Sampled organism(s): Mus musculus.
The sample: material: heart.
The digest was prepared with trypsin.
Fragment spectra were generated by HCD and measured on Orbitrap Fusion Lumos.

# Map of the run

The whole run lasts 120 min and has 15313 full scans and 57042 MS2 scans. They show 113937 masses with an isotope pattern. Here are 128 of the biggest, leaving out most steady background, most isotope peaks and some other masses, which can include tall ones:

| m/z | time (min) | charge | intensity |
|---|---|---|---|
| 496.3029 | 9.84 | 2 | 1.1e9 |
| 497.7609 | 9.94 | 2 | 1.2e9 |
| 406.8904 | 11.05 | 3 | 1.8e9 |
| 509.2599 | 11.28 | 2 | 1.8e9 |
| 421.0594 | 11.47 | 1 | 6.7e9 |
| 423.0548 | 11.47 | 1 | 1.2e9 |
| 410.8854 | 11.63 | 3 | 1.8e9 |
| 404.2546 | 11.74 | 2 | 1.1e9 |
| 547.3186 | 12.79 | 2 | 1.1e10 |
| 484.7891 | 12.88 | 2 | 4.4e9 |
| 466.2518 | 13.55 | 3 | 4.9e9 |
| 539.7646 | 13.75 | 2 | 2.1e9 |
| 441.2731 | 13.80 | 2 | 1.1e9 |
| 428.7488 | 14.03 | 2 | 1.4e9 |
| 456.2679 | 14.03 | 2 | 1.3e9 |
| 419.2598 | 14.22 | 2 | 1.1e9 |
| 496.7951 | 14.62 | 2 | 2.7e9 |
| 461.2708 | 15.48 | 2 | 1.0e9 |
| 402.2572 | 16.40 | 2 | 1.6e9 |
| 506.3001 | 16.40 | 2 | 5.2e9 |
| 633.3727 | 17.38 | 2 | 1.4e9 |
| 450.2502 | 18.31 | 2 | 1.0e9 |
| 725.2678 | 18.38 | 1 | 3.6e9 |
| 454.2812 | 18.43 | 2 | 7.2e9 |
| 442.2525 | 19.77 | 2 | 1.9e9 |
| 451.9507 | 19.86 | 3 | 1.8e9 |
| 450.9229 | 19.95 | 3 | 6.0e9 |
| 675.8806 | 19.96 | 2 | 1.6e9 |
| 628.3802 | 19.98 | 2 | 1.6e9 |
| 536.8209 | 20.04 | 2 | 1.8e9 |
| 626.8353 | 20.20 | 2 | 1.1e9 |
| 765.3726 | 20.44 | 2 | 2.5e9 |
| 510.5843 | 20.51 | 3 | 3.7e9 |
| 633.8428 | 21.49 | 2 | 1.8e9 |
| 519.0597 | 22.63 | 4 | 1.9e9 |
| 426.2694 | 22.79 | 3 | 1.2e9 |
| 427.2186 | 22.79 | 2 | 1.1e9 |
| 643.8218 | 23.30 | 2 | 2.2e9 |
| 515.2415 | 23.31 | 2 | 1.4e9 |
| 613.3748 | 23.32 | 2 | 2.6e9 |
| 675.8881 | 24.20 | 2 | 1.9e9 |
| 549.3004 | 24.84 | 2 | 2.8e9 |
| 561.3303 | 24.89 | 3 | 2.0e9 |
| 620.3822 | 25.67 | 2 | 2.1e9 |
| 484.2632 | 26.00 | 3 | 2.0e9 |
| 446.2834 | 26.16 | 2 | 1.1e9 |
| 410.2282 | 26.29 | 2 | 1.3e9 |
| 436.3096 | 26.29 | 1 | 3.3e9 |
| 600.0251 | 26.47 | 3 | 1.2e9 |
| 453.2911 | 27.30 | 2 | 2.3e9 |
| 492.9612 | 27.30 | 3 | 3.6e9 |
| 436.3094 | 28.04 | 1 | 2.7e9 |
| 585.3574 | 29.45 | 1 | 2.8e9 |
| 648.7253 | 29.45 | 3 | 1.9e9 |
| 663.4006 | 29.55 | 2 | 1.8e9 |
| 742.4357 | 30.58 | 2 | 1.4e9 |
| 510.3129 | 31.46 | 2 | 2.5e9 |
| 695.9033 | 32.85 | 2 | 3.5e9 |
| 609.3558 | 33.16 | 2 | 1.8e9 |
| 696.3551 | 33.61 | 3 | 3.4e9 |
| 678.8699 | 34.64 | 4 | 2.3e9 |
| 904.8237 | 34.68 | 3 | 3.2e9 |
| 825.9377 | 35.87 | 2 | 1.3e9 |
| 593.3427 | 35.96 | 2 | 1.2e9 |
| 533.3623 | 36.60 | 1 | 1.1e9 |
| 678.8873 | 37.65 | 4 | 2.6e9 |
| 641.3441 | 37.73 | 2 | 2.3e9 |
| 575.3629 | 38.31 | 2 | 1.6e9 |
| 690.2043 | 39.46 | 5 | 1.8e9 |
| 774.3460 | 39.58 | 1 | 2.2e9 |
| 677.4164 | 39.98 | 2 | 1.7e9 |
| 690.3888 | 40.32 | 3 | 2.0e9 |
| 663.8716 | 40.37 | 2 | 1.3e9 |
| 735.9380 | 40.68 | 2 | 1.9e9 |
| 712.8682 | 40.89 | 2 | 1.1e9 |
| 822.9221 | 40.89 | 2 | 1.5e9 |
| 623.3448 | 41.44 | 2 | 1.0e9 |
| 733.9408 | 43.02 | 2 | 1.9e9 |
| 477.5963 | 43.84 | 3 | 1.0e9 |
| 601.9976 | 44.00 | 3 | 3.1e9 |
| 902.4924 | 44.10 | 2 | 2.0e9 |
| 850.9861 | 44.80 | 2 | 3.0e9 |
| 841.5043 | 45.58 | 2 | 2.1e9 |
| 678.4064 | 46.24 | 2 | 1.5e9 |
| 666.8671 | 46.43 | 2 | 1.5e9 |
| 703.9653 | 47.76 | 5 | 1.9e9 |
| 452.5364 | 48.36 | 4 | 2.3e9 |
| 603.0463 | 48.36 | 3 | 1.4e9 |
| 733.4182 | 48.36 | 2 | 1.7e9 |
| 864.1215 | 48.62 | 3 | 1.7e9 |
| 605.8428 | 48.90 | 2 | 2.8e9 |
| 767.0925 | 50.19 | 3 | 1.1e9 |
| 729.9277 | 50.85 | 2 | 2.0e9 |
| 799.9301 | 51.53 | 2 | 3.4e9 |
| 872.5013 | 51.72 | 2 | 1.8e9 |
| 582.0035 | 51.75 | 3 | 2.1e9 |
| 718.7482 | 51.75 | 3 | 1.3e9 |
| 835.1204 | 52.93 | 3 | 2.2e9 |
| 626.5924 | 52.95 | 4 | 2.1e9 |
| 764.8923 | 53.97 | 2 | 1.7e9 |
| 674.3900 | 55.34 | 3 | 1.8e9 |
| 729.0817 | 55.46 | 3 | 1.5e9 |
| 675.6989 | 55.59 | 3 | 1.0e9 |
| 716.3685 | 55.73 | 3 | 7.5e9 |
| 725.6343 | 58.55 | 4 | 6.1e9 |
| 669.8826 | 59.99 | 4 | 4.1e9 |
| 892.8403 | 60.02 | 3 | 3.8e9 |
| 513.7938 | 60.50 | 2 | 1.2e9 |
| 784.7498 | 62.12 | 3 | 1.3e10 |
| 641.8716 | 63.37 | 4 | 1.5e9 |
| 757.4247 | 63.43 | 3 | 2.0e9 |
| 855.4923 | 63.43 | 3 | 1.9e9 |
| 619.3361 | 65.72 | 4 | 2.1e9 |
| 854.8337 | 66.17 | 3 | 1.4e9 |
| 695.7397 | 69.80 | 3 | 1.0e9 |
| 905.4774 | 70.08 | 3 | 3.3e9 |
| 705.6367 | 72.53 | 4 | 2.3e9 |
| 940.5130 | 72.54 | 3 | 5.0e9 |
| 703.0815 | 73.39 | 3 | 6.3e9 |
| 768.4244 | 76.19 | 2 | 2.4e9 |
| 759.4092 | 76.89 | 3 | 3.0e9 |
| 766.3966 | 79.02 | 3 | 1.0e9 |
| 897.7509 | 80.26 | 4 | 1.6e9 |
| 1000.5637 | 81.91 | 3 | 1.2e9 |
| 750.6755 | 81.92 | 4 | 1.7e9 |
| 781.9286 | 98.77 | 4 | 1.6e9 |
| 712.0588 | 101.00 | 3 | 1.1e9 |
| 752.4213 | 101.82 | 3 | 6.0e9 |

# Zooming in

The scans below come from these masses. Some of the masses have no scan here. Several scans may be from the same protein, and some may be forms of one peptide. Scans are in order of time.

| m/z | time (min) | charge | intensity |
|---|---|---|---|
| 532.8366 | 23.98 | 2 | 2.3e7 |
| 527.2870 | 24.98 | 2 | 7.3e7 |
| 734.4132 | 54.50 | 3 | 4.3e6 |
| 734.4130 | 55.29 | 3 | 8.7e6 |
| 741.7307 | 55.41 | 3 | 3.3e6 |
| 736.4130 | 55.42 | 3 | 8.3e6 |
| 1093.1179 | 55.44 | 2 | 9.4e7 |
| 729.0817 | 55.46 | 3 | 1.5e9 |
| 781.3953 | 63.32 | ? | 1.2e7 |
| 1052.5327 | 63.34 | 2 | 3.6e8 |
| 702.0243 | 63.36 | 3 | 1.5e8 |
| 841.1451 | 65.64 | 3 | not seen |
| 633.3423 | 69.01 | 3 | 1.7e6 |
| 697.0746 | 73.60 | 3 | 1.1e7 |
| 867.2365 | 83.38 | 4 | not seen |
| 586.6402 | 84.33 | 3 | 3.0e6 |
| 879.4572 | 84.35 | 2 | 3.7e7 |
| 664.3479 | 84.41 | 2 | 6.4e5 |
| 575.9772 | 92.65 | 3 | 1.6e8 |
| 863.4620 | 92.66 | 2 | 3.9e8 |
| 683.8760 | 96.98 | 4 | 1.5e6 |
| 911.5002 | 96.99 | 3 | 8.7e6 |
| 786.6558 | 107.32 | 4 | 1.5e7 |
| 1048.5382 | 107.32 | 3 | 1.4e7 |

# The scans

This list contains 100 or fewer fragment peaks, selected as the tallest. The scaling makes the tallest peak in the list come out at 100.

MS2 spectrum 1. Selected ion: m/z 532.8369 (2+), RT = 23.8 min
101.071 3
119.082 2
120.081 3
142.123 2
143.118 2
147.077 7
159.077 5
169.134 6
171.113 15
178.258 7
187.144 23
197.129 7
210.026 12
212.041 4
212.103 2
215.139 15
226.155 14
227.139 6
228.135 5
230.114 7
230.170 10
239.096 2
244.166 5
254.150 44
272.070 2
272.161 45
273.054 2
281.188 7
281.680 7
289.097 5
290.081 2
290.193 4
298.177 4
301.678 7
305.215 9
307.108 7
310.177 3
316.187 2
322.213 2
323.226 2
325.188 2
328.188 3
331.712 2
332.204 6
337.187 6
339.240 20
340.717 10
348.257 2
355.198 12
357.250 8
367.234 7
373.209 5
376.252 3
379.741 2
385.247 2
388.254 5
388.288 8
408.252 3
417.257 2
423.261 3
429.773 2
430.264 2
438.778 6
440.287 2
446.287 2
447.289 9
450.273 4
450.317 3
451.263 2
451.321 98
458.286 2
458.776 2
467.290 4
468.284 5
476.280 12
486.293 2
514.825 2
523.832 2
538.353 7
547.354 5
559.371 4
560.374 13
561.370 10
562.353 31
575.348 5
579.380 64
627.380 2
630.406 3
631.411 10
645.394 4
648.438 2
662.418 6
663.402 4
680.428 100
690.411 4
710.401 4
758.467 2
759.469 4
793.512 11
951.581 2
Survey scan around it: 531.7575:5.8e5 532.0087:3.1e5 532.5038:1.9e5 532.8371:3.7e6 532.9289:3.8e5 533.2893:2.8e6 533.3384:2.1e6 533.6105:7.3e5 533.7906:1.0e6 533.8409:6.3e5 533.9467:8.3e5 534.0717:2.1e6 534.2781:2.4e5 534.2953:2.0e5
Top candidate: LGTLTQK[TMTpro], 0.99
Interpreted peaks:
101.071,imm(Q)
143.118,a2
159.077,int. GT
171.113,b2
187.144,int. TL-CO
197.129,int. TL-H2O
212.103,int. TQ-H2O
215.139,int. TL
230.114,int. TQ
244.166,a3
254.150,b3-H2O
272.161,b3
298.177,int. TLT-H2O
305.215,cleaved tag
316.187,int. TLT
357.250,a4
367.234,b4-H2O
373.209,int. GTLT
385.247,b4
388.254,y4-H2O++
438.778,y5-H2O++
451.321,y1
467.290,y6-H2O++
468.284,b5-H2O
486.293,b5
523.832,prec-H2O++
561.370,y2-H2O
562.353,y2-NH3
579.380,y2
662.418,y3-H2O
663.402,y3-NH3
680.428,y3
793.512,y4
951.581,y6

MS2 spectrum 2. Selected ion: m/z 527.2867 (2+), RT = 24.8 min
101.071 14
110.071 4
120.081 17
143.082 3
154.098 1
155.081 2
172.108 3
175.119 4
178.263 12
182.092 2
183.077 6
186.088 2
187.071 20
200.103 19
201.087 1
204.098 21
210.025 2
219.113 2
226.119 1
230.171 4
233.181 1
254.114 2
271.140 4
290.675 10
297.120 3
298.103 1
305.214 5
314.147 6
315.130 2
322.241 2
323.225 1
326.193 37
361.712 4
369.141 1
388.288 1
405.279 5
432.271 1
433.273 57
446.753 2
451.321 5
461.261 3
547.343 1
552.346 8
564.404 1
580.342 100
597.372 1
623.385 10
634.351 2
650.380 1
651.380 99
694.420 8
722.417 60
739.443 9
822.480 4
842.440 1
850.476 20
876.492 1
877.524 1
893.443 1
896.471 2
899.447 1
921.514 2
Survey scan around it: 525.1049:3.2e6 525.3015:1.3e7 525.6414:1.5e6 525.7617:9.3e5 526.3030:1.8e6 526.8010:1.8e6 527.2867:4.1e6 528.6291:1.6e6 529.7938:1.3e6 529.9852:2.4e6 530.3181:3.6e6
Top candidate: [TMTpro]-QFAAQAN, 0.99
Interpreted peaks:
101.071,imm(Q)
120.081,imm(F)
143.082,int. AA
172.108,int. AQ-CO
186.088,y2-H2O
187.071,y2-NH3
200.103,int. AQ
204.098,y2
219.113,int. FA
271.140,int. AAQ
305.214,cleaved tag
314.147,y3-H2O
315.130,y3-NH3
405.279,a1
433.273,b1
552.346,a2
580.342,b2
623.385,a3
634.351,b3-NH3
651.380,b3
694.420,a4
722.417,b4
822.480,a5
850.476,b5
921.514,b6

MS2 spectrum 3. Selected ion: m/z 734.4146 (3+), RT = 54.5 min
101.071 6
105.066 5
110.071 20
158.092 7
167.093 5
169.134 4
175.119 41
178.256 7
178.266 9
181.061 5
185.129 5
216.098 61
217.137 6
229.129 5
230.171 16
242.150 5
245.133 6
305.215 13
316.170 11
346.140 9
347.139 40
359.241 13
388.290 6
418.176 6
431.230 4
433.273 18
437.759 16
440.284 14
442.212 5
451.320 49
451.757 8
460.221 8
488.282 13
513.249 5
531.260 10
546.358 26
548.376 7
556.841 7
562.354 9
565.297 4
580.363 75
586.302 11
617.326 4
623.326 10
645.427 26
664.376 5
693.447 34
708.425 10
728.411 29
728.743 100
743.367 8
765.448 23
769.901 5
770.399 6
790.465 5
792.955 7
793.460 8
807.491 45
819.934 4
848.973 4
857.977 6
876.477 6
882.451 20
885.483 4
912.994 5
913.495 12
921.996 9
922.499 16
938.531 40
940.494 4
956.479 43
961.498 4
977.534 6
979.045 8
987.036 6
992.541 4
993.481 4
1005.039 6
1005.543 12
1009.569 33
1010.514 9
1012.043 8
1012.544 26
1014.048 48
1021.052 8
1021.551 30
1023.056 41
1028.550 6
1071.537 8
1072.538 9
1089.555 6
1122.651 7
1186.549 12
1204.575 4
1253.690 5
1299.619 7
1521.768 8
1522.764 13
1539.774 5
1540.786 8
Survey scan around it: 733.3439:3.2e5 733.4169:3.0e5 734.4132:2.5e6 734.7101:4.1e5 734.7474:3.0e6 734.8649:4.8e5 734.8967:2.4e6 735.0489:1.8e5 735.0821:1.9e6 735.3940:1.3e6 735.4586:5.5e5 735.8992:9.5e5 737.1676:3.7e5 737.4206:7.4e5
Top candidate: no confident match

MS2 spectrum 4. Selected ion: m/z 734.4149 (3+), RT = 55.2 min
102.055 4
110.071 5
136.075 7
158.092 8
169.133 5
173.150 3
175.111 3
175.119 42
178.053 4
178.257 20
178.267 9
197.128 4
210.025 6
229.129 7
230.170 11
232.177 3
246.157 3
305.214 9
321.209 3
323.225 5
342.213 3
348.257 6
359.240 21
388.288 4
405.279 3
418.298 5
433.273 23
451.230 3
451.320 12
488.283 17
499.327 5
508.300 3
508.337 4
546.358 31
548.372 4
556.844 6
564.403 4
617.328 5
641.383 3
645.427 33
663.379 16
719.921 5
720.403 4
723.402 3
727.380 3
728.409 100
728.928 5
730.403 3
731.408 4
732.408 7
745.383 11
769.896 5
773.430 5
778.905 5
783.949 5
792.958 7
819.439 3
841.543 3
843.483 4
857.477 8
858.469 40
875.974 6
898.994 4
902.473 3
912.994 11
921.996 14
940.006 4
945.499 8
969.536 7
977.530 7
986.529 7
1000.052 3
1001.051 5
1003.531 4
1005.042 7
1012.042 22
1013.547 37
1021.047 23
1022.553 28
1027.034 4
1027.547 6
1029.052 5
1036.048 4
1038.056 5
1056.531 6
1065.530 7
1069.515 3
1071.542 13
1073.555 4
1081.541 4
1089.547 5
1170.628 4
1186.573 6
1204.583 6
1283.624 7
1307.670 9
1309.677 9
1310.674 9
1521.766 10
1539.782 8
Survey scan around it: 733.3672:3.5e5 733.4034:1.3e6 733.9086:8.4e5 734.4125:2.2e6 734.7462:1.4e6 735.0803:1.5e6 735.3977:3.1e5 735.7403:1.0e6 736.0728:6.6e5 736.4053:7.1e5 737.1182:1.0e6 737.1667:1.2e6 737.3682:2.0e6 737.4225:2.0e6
Top candidate: no peptide assigned

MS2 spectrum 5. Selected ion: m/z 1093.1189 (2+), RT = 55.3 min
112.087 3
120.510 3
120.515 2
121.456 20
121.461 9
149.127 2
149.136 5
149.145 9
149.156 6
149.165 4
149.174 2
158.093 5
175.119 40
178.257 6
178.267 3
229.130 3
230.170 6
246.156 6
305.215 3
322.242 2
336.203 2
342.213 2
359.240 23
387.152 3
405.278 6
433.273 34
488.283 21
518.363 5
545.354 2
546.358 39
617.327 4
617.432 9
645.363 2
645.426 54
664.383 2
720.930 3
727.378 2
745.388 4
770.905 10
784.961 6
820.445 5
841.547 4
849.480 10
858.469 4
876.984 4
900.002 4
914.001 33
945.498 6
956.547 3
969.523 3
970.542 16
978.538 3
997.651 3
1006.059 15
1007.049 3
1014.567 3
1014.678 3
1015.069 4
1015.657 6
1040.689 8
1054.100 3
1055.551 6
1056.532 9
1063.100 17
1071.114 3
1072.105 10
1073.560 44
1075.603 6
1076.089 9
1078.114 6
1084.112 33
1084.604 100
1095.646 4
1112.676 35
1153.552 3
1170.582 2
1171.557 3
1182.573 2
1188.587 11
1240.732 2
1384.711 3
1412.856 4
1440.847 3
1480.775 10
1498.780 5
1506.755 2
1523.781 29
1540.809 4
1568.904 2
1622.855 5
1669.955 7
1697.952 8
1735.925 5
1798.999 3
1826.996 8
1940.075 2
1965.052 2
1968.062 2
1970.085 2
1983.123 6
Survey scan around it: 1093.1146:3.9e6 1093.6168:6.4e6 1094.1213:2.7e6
Top candidate: [TMTpro]-QLVPVRDQSLQEELAR, 0.99
Interpreted peaks:
112.087,imm(R-NH3)
158.093,y1-NH3
175.119,y1
229.130,y2-NH3
246.156,y2
305.215,cleaved tag
342.213,y3-NH3
359.240,y3
387.152,int. QEE
405.278,a1
433.273,b1
488.283,y4
518.363,a2
546.358,b2
617.327,y5
617.432,a3
645.426,b3
664.383,b9++
720.930,b10++
727.378,y6-H2O
745.388,y6
770.905,y13++
784.961,b11++
820.445,y14++
841.547,b5
849.480,b12++
858.469,y7
876.984,y15++
914.001,b13++
945.498,y8
970.542,b14++
997.651,b6
1006.059,b15++
1055.551,y9-H2O
1056.532,y9-NH3
1073.560,y9
1084.112,prec-H2O++
1084.604,prec-NH3++
1095.646,b7-NH3
1112.676,b7
1170.582,y10-H2O
1171.557,y10-NH3
1188.587,y10
1240.732,b8
1412.856,a10
1440.847,b10
1523.781,y13-NH3
1540.809,y13
1568.904,b11
1622.855,y14-NH3
1669.955,a12
1697.952,b12
1735.925,y15-NH3
1798.999,a13
1826.996,b13
1940.075,b14

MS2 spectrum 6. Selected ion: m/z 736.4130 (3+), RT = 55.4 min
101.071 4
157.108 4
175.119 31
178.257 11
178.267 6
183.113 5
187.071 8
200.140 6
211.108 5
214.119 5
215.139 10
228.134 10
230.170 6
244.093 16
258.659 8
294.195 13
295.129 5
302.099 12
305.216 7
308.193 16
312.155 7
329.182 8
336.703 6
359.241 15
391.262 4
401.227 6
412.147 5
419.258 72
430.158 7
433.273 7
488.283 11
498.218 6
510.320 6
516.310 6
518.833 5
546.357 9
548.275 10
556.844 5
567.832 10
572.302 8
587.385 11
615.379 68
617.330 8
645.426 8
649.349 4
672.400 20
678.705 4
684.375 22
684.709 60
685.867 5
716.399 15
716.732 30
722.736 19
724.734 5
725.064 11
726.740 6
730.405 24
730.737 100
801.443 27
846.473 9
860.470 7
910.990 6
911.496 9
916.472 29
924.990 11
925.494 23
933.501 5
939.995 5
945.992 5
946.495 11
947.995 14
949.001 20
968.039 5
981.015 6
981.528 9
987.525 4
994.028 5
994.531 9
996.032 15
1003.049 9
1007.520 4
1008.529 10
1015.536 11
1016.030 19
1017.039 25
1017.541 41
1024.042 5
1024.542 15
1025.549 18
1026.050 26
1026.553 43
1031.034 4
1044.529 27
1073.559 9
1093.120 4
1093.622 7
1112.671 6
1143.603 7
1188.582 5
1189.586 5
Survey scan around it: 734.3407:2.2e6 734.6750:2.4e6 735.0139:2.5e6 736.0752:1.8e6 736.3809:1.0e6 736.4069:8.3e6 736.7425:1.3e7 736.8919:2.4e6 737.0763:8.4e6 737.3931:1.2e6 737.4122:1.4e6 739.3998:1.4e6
Top candidate: unknown

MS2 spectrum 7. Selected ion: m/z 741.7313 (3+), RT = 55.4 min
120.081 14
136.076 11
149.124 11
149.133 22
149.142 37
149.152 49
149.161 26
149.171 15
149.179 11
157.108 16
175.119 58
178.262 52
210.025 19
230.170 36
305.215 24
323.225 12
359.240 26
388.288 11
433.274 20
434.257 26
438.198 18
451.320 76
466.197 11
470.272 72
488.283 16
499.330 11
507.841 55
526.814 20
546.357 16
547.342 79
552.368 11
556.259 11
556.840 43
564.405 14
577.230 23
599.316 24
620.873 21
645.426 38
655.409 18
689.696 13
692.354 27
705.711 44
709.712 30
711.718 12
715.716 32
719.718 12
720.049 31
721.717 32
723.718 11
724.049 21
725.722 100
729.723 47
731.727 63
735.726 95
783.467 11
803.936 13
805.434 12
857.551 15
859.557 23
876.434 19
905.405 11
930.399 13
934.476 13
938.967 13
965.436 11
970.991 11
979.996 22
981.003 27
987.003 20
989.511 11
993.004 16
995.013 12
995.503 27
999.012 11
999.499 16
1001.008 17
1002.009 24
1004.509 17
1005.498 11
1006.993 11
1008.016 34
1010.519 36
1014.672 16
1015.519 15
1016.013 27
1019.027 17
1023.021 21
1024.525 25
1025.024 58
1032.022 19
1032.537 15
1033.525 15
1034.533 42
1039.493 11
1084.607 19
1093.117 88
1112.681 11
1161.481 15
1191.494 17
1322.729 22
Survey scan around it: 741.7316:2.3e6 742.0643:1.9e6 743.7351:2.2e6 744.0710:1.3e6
Compared with scan 5, this peptide measures about 37.95 Da heavier. Recurring here: scan 5's b1, b2, b3, b7, y1, y3 and y4. Shifted by that mass, divided by the ion's charge: scan 5's b14++ to 989.511, b15++ to 1025.024.
Top candidate: [TMTpro]-QLVPVRDQSLQEELAR and a calcium ion in place of two protons (+37.947 Da), position not fixed by the fragments, 0.90
Interpreted peaks:
157.108,y1-H2O
175.119,y1
305.215,cleaved tag
359.240,y3
433.274,b1
470.272,y4-H2O
488.283,y4
499.330,b6++
546.357,b2
556.259,y9++
556.840,b7++
620.873,b8++
645.426,b3
735.726,prec-H2O+++
965.436,y8-H2O
981.003,b14-NH3++
989.511,b14++
1025.024,b15++
1112.681,b7

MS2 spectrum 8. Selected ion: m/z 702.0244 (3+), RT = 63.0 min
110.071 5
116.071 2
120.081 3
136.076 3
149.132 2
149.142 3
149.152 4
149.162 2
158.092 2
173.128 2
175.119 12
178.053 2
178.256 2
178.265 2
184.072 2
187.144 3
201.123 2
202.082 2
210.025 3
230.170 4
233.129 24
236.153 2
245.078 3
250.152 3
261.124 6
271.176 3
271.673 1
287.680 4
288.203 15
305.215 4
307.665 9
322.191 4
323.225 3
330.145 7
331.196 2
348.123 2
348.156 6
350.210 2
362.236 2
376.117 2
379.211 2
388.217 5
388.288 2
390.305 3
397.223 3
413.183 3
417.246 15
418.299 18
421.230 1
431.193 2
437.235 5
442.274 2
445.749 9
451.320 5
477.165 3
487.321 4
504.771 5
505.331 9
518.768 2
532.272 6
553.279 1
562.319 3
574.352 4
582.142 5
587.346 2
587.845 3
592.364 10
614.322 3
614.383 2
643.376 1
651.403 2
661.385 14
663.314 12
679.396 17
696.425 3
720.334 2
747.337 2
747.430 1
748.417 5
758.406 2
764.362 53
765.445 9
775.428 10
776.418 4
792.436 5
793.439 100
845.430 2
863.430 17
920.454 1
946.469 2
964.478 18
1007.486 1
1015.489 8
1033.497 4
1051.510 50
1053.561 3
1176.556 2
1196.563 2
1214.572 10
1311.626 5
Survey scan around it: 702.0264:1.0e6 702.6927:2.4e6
Top candidate: [TMTpro]-ISSSNPYSTVTMDELR, 0.99
Interpreted peaks:
136.076,imm(Y)
158.092,y1-NH3
173.128,int. TV-CO
175.119,y1
184.072,int. SN-H2O
201.123,int. TV
202.082,int. SN
233.129,int. PY-CO
245.078,int. DE
261.124,int. PY
271.176,y2-NH3
288.203,y2
305.215,cleaved tag
330.145,int. PYS-H2O
348.123,int. TMD
348.156,int. PYS
376.117,int. MDE
390.305,a1
417.246,y3
418.299,b1
477.165,int. TMDE
487.321,b2-H2O
505.331,b2
532.272,y4
574.352,b3-H2O
592.364,b3
651.403,a4
661.385,b4-H2O
663.314,y5
679.396,b4
747.337,y6-NH3
764.362,y6
765.445,a5
775.428,b5-H2O
776.418,b5-NH3
793.439,b5
863.430,y7
946.469,y8-H2O
964.478,y8
1033.497,y9-H2O
1051.510,y9
1053.561,b7
1196.563,y10-H2O
1214.572,y10
1311.626,y11

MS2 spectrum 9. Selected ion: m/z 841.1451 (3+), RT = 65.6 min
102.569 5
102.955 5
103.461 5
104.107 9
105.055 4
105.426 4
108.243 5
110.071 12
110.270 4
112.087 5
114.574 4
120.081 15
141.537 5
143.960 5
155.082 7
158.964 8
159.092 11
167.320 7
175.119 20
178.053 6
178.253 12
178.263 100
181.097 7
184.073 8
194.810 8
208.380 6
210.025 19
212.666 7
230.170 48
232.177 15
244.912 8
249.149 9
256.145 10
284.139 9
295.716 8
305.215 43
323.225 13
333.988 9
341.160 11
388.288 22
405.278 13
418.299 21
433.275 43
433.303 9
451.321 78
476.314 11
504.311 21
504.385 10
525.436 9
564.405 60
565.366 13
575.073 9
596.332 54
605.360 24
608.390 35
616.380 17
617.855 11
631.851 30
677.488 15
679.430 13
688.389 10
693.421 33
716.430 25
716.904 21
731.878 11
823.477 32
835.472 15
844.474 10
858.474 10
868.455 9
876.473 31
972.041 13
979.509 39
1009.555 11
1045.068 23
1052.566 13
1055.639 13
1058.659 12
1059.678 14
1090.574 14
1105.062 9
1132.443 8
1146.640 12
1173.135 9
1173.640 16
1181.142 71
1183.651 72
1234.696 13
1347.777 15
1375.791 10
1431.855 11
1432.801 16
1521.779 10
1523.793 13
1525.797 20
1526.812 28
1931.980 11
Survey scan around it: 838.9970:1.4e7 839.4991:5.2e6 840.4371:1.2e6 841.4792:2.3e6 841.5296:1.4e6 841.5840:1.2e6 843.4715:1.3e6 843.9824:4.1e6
Top candidate: [TMTpro]-QATVGDVNTDRPGLLDLK[TMTpro] as its M+1 isotope, 0.90; [TMTpro]-RQFAAQANAIGPWIQNK[TMTpro], 0.10
Another sequence also explains some of the peaks.
Interpreted peaks, taking the likeliest candidate:
112.087,imm(R-NH3)
305.215,cleaved tag
405.278,a1
433.275,b1
451.321,y1
476.314,a2
504.311,b2
564.405,y2
605.360,b3
608.390,y8++
679.430,y3
716.430,y10++
858.474,b6-H2O
876.473,b6
1059.678,y7
1431.855,y10

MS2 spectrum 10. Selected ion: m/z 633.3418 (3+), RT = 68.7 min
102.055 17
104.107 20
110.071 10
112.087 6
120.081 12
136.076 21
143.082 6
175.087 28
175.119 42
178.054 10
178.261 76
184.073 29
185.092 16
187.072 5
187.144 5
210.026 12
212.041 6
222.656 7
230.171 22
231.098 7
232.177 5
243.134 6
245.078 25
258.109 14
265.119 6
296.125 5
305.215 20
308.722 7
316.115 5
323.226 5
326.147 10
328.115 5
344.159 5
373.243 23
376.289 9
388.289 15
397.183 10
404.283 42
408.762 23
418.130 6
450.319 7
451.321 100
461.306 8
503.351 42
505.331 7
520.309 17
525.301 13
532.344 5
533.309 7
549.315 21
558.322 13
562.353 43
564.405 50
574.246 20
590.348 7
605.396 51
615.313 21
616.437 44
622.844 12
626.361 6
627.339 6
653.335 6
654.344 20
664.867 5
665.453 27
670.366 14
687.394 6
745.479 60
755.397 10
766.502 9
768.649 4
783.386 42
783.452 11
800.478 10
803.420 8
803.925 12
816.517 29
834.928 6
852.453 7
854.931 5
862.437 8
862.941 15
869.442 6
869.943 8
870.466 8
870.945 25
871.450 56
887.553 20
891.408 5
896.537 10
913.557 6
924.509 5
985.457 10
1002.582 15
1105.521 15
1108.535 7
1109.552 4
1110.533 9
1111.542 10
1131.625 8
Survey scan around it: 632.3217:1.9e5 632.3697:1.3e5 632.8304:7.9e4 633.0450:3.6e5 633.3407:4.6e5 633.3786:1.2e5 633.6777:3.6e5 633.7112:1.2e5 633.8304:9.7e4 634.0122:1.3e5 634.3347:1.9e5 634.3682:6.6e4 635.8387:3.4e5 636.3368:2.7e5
Top candidate: [TMTpro]-GYEEW[Oxidation]LLNEIRR, 0.90
Interpreted peaks:
102.055,imm(E)
112.087,imm(R-NH3)
136.076,imm(Y)
175.119,y1
222.656,y3++
305.215,cleaved tag
525.301,b2
549.315,y8-H2O++
558.322,y8++
622.844,y9++
627.339,prec-H2O+++
654.344,b3
670.366,y5-NH3
687.394,y5
783.386,b4
783.452,y6-NH3
800.478,y6
896.537,y7-NH3
913.557,y7
985.457,b5

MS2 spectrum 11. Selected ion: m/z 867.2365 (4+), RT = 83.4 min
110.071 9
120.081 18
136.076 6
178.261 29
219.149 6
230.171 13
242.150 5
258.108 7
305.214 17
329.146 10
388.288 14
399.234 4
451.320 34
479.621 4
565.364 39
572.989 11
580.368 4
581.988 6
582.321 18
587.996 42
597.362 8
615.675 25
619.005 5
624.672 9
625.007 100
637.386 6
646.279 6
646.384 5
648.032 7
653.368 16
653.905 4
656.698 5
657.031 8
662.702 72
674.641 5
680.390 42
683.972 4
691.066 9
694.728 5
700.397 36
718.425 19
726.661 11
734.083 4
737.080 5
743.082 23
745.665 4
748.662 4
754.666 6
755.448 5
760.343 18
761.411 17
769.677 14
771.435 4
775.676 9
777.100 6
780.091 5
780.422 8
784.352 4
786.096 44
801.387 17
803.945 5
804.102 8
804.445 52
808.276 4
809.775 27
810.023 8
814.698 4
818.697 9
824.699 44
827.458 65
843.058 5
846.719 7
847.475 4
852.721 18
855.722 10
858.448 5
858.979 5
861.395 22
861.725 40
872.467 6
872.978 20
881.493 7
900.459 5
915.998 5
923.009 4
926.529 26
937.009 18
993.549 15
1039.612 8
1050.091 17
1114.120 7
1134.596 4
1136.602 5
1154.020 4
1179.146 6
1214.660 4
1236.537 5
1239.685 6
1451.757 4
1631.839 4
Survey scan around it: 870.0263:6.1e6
Top candidate: [TMTpro]-NNIDK[TMTpro]LEGDHQLIQEALVFDNK[TMTpro], 0.99
Interpreted peaks:
110.071,imm(H)
120.081,imm(F)
242.150,int. QL
258.108,int. QE
305.214,cleaved tag
329.146,int. QEA
451.320,y1
565.364,y2
582.321,b10+++
597.362,b5++
625.007,b11+++
646.384,b3
653.905,b6++
662.702,b12+++
680.390,y3
700.397,b13+++
718.425,b7++
743.082,b14+++
761.411,b4
786.096,b15+++
804.445,b9++
809.775,b16+++
827.458,y4
847.475,b17+++
872.978,b10++
926.529,y5
937.009,b11++
993.549,b12++
1039.612,y6
1050.091,b13++
1114.120,b14++
1239.685,y8

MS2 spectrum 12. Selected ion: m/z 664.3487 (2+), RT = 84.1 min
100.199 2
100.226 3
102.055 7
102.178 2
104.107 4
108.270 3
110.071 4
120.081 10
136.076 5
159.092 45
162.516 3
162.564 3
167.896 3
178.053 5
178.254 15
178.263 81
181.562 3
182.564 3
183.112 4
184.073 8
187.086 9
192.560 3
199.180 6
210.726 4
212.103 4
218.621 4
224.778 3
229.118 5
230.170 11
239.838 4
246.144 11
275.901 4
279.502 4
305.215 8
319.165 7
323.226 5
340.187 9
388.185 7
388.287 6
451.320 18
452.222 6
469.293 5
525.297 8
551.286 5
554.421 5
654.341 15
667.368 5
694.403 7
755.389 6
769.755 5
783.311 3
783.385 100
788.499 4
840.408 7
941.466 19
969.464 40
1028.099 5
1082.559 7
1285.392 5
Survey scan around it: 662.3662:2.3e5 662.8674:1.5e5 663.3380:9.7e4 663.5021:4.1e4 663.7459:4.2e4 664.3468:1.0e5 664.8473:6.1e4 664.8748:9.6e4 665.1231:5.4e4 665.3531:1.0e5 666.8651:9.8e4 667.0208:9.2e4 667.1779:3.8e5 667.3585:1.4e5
Against scan 10, this peptide measures about 570.32 Da lighter. Recurring here: scan 10's b2, b3 and b4.
Top candidate: [TMTpro]-GYEEWLLN, 0.95
Interpreted peaks:
102.055,imm(E)
136.076,imm(Y)
159.092,imm(W)
229.118,y2-NH3
246.144,y2
305.215,cleaved tag
525.297,b2
654.341,b3
755.389,a4
783.385,b4
941.466,a5
969.464,b5

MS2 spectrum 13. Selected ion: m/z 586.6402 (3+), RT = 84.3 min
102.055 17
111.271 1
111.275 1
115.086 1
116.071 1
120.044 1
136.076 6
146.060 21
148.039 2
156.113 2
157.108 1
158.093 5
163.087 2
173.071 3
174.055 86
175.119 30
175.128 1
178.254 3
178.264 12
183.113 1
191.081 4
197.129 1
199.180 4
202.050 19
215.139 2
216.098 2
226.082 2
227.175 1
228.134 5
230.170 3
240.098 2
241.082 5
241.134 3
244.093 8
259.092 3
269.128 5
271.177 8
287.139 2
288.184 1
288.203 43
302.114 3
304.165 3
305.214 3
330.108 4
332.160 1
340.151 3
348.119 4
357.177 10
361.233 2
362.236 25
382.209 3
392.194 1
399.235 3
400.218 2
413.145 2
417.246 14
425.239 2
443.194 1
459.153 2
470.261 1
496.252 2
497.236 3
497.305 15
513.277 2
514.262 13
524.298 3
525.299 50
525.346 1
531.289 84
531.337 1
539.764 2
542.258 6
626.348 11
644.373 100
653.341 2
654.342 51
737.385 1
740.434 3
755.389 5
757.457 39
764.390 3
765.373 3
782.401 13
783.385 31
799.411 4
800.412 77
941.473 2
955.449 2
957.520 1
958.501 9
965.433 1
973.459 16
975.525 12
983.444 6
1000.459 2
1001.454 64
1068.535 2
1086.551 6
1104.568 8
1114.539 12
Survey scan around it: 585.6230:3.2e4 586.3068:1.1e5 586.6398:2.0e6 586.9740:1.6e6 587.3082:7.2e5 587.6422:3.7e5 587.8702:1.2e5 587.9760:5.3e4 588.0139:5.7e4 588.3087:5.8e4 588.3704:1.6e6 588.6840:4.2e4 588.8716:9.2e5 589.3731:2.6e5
Against scan 12, the neutral mass is about 430.22 Da heavier. The peaks in common include scan 12's b2, b3 and b4.
Top candidate: [TMTpro]-GYEEW[Dioxidation]LLNEIR, 0.90
Interpreted peaks:
102.055,imm(E)
136.076,imm(Y)
157.108,y1-H2O
158.093,y1-NH3
175.119,y1
199.180,int. LL-CO
216.098,int. NE-CO
226.082,int. NE-H2O
227.175,int. LL
228.134,int. LN
241.082,int. EE-H2O
244.093,int. NE
259.092,int. EE
271.177,y2-NH3
288.203,y2
304.165,int. W[Dioxidation]L-CO
305.214,cleaved tag
330.108,int. EW[Dioxidation]-H2O
332.160,int. W[Dioxidation]L
348.119,int. EW[Dioxidation]
357.177,int. LNE
362.236,b1
399.235,y3-H2O
400.218,y3-NH3
417.246,y3
470.261,int. LLNE
497.305,a2
513.277,y4-H2O
514.262,y4-NH3
525.299,b2
531.289,y4
626.348,a3
644.373,y5
654.342,b3
740.434,y6-NH3
755.389,a4
757.457,y6
765.373,b4-H2O
783.385,b4
957.520,y7-H2O
958.501,y7-NH3
973.459,a5
975.525,y7
983.444,b5-H2O
1001.454,b5
1086.551,y8-H2O
1104.568,y8
1114.539,b6

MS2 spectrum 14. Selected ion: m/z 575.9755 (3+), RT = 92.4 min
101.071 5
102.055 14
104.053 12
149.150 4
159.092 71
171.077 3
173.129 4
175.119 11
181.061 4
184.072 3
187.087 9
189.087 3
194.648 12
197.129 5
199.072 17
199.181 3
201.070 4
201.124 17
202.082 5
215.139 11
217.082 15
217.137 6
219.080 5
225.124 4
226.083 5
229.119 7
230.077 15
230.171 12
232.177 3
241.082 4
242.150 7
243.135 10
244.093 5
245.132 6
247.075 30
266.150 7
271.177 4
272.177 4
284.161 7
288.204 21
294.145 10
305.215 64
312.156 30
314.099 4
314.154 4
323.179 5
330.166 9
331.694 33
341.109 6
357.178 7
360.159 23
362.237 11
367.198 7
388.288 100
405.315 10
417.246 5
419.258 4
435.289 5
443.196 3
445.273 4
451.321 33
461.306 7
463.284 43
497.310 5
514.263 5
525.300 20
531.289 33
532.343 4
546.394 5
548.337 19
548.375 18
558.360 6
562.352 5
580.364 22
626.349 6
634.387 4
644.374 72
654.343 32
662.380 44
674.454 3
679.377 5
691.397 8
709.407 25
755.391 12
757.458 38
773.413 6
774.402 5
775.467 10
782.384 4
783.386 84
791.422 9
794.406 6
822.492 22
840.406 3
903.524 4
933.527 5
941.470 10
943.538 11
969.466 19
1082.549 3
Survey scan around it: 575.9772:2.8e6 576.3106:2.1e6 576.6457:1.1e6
Against scan 13, this peptide measures about 31.99 Da lighter. Recurring here: scan 13's b3, b4, y1, y2, y3, y4, y5 and y6. Shifted by that mass: scan 13's b5 to 969.466, b6 to 1082.549, y7 to 943.538.
Top candidate: [TMTpro]-GYEEWLLNEIR, 0.99
Interpreted peaks:
102.055,imm(E)
159.092,imm(W)
175.119,y1
266.150,y4++
271.177,y2-NH3
288.204,y2
305.215,cleaved tag
357.178,int. LNE
362.237,b1
417.246,y3
497.310,a2
514.263,y4-NH3
525.300,b2
531.289,y4
626.349,a3
644.374,y5
654.343,b3
755.391,a4
757.458,y6
783.386,b4
941.470,a5
943.538,y7
969.466,b5
1082.549,b6

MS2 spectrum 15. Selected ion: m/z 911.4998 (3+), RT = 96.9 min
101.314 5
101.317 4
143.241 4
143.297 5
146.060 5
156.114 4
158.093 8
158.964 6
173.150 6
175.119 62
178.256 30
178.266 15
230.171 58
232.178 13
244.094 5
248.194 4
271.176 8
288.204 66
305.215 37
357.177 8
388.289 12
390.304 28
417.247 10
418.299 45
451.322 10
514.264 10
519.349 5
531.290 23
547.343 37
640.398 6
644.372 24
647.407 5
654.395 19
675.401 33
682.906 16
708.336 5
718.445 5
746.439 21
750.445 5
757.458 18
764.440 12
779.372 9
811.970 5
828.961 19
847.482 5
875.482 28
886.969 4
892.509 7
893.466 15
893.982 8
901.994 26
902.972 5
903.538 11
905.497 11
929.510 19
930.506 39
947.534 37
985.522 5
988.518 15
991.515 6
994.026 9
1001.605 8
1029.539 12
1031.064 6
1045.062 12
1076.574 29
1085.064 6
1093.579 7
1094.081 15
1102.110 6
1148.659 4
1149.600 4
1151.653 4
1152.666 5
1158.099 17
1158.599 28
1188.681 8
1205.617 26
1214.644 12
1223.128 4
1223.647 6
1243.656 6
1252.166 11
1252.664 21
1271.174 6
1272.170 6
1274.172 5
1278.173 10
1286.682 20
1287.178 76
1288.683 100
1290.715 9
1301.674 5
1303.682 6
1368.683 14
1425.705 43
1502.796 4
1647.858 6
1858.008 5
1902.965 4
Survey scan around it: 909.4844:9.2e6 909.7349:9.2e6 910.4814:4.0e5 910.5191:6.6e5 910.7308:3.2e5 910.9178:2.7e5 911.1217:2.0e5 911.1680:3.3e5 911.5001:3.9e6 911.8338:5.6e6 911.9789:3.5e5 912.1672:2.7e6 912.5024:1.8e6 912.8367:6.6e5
Relative to scan 14, the neutral mass is about 1006.57 Da heavier. Recurring here: scan 14's y1, y2, y3, y4, y5 and y6.
Top candidate: [TMTpro]-LEQAEK[TMTpro]GYEEW[Trp->Kynurenin]LLNEIR, 0.90
Interpreted peaks:
158.093,y1-NH3
175.119,y1
244.094,int. NE
271.176,y2-NH3
288.204,y2
305.215,cleaved tag
357.177,int. LNE
390.304,a1
417.247,y3
418.299,b1
514.264,y4-NH3
519.349,a2
531.290,y4
547.343,b2
644.372,y5
647.407,a3
654.395,b6++
675.401,b3
682.906,b7++
718.445,a4
746.439,b4
757.458,y6
764.440,b8++
828.961,b9++
847.482,a5
875.482,b5
905.497,prec-H2O+++
929.510,y12++
930.506,y7-NH3
947.534,y7
985.522,y13-NH3++
988.518,b11++
994.026,y13++
1029.539,y14++
1045.062,b12++
1076.574,y8
1085.064,y15-NH3++
1093.579,y15++
1094.081,y15++ isotope
1158.099,y16++
1158.599,y16++ isotope
1205.617,y9
1214.644,b15-NH3++
1271.174,b16-NH3++
1368.683,y10
1425.705,y11
1858.008,y12

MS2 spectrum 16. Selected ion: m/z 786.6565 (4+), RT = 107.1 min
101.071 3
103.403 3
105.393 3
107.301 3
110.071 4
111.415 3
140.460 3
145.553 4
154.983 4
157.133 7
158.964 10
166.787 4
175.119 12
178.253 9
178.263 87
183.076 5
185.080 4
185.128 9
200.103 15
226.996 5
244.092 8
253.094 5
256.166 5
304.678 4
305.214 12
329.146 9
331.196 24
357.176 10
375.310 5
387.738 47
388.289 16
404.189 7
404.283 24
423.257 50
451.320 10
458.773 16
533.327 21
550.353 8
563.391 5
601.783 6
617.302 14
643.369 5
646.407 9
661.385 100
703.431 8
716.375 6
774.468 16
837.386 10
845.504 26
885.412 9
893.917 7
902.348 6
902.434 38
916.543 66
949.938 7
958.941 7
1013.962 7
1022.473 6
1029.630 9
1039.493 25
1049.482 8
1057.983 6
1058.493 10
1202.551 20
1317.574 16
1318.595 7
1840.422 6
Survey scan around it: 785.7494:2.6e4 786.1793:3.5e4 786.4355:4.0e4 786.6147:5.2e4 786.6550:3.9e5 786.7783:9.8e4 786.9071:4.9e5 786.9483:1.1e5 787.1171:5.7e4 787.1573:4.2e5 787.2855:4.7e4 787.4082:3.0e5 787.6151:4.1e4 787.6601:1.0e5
Top candidate: [TMTpro]-VEQIAAIAQELNELDYHDAVNVNDR, 0.99
Interpreted peaks:
101.071,imm(Q)
110.071,imm(H)
157.133,int. IA-CO
175.119,y1
185.128,int. IA
200.103,int. AQ
244.092,int. NE
253.094,int. HD
256.166,int. IAA
305.214,cleaved tag
329.146,int. AQE
357.176,int. ELN
404.189,y3
404.283,b1
533.327,b2
601.783,y10++
617.302,y5
643.369,b3-H2O
661.385,b3
716.375,y6
774.468,b4
837.386,y14++
845.504,b5
885.412,y8-NH3
893.917,y15++
902.434,y8
916.543,b6
949.938,y16-NH3++
1013.962,y17-NH3++
1022.473,y17++
1029.630,b7
1039.493,y9
1049.482,y18-NH3++
1057.983,y18++
1058.493,y18++ isotope
1202.551,y10
1317.574,y11

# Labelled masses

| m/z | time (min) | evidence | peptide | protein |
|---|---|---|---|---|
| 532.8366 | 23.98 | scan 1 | LGTLTQK[TMTpro] | Actn2 (or a close relative) |
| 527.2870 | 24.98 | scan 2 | [TMTpro]-QFAAQAN | Actn2 (or a close relative) |
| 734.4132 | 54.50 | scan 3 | not assigned | - |
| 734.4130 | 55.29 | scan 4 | not assigned | - |
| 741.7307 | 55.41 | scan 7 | [TMTpro]-QLVPVRDQSLQEELAR with a calcium ion in place of two protons (+37.947 Da); the site is not settled | Actn2 |
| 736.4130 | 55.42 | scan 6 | not assigned | - |
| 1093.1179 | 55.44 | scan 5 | [TMTpro]-QLVPVRDQSLQEELAR | Actn2 |
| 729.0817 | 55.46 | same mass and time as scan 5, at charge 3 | [TMTpro]-QLVPVRDQSLQEELAR | Actn2 |
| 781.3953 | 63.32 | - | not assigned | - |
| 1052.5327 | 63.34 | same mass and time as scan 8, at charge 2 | [TMTpro]-ISSSNPYSTVTMDELR | Actn2 |
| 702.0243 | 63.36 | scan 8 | [TMTpro]-ISSSNPYSTVTMDELR | Actn2 |
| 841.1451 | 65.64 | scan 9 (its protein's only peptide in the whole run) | [TMTpro]-QATVGDVNTDRPGLLDLK[TMTpro] as its M+1 isotope | Dbi (rests on one peptide) |
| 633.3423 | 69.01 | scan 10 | [TMTpro]-GYEEW[Oxidation]LLNEIRR | Actn2 (or a close relative) |
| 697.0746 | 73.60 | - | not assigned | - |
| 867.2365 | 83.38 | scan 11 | [TMTpro]-NNIDK[TMTpro]LEGDHQLIQEALVFDNK[TMTpro] | Actn2 |
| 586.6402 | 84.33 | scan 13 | [TMTpro]-GYEEW[Dioxidation]LLNEIR | Actn2 (or a close relative) |
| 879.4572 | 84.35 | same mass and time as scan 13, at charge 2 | [TMTpro]-GYEEW[Dioxidation]LLNEIR | Actn2 (or a close relative) |
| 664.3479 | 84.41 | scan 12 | [TMTpro]-GYEEWLLN | Actn2 (or a close relative) |
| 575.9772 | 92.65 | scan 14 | [TMTpro]-GYEEWLLNEIR | Actn2 (or a close relative) |
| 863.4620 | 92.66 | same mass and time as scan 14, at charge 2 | [TMTpro]-GYEEWLLNEIR | Actn2 (or a close relative) |
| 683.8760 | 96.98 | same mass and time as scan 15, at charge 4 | [TMTpro]-LEQAEK[TMTpro]GYEEW[Trp->Kynurenin]LLNEIR | Actn2 (or a close relative) |
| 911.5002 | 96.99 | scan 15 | [TMTpro]-LEQAEK[TMTpro]GYEEW[Trp->Kynurenin]LLNEIR | Actn2 (or a close relative) |
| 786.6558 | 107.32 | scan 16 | [TMTpro]-VEQIAAIAQELNELDYHDAVNVNDR | Actn2 |
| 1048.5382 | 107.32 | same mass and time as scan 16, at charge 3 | [TMTpro]-VEQIAAIAQELNELDYHDAVNVNDR | Actn2 |

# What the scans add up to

- Scans 1, 2, 5, 7, 8, 10, 11, 12, 13, 14, 15 and 16: 10 peptides of Alpha-actinin-2 (Actn2, Q9JI91). These scans cover residues 378-395, 458-482, 493-499, 593-608, 616-631, 641-647 and 690-711 of its 894 residues. 6 of the peptides could also come from a close relative.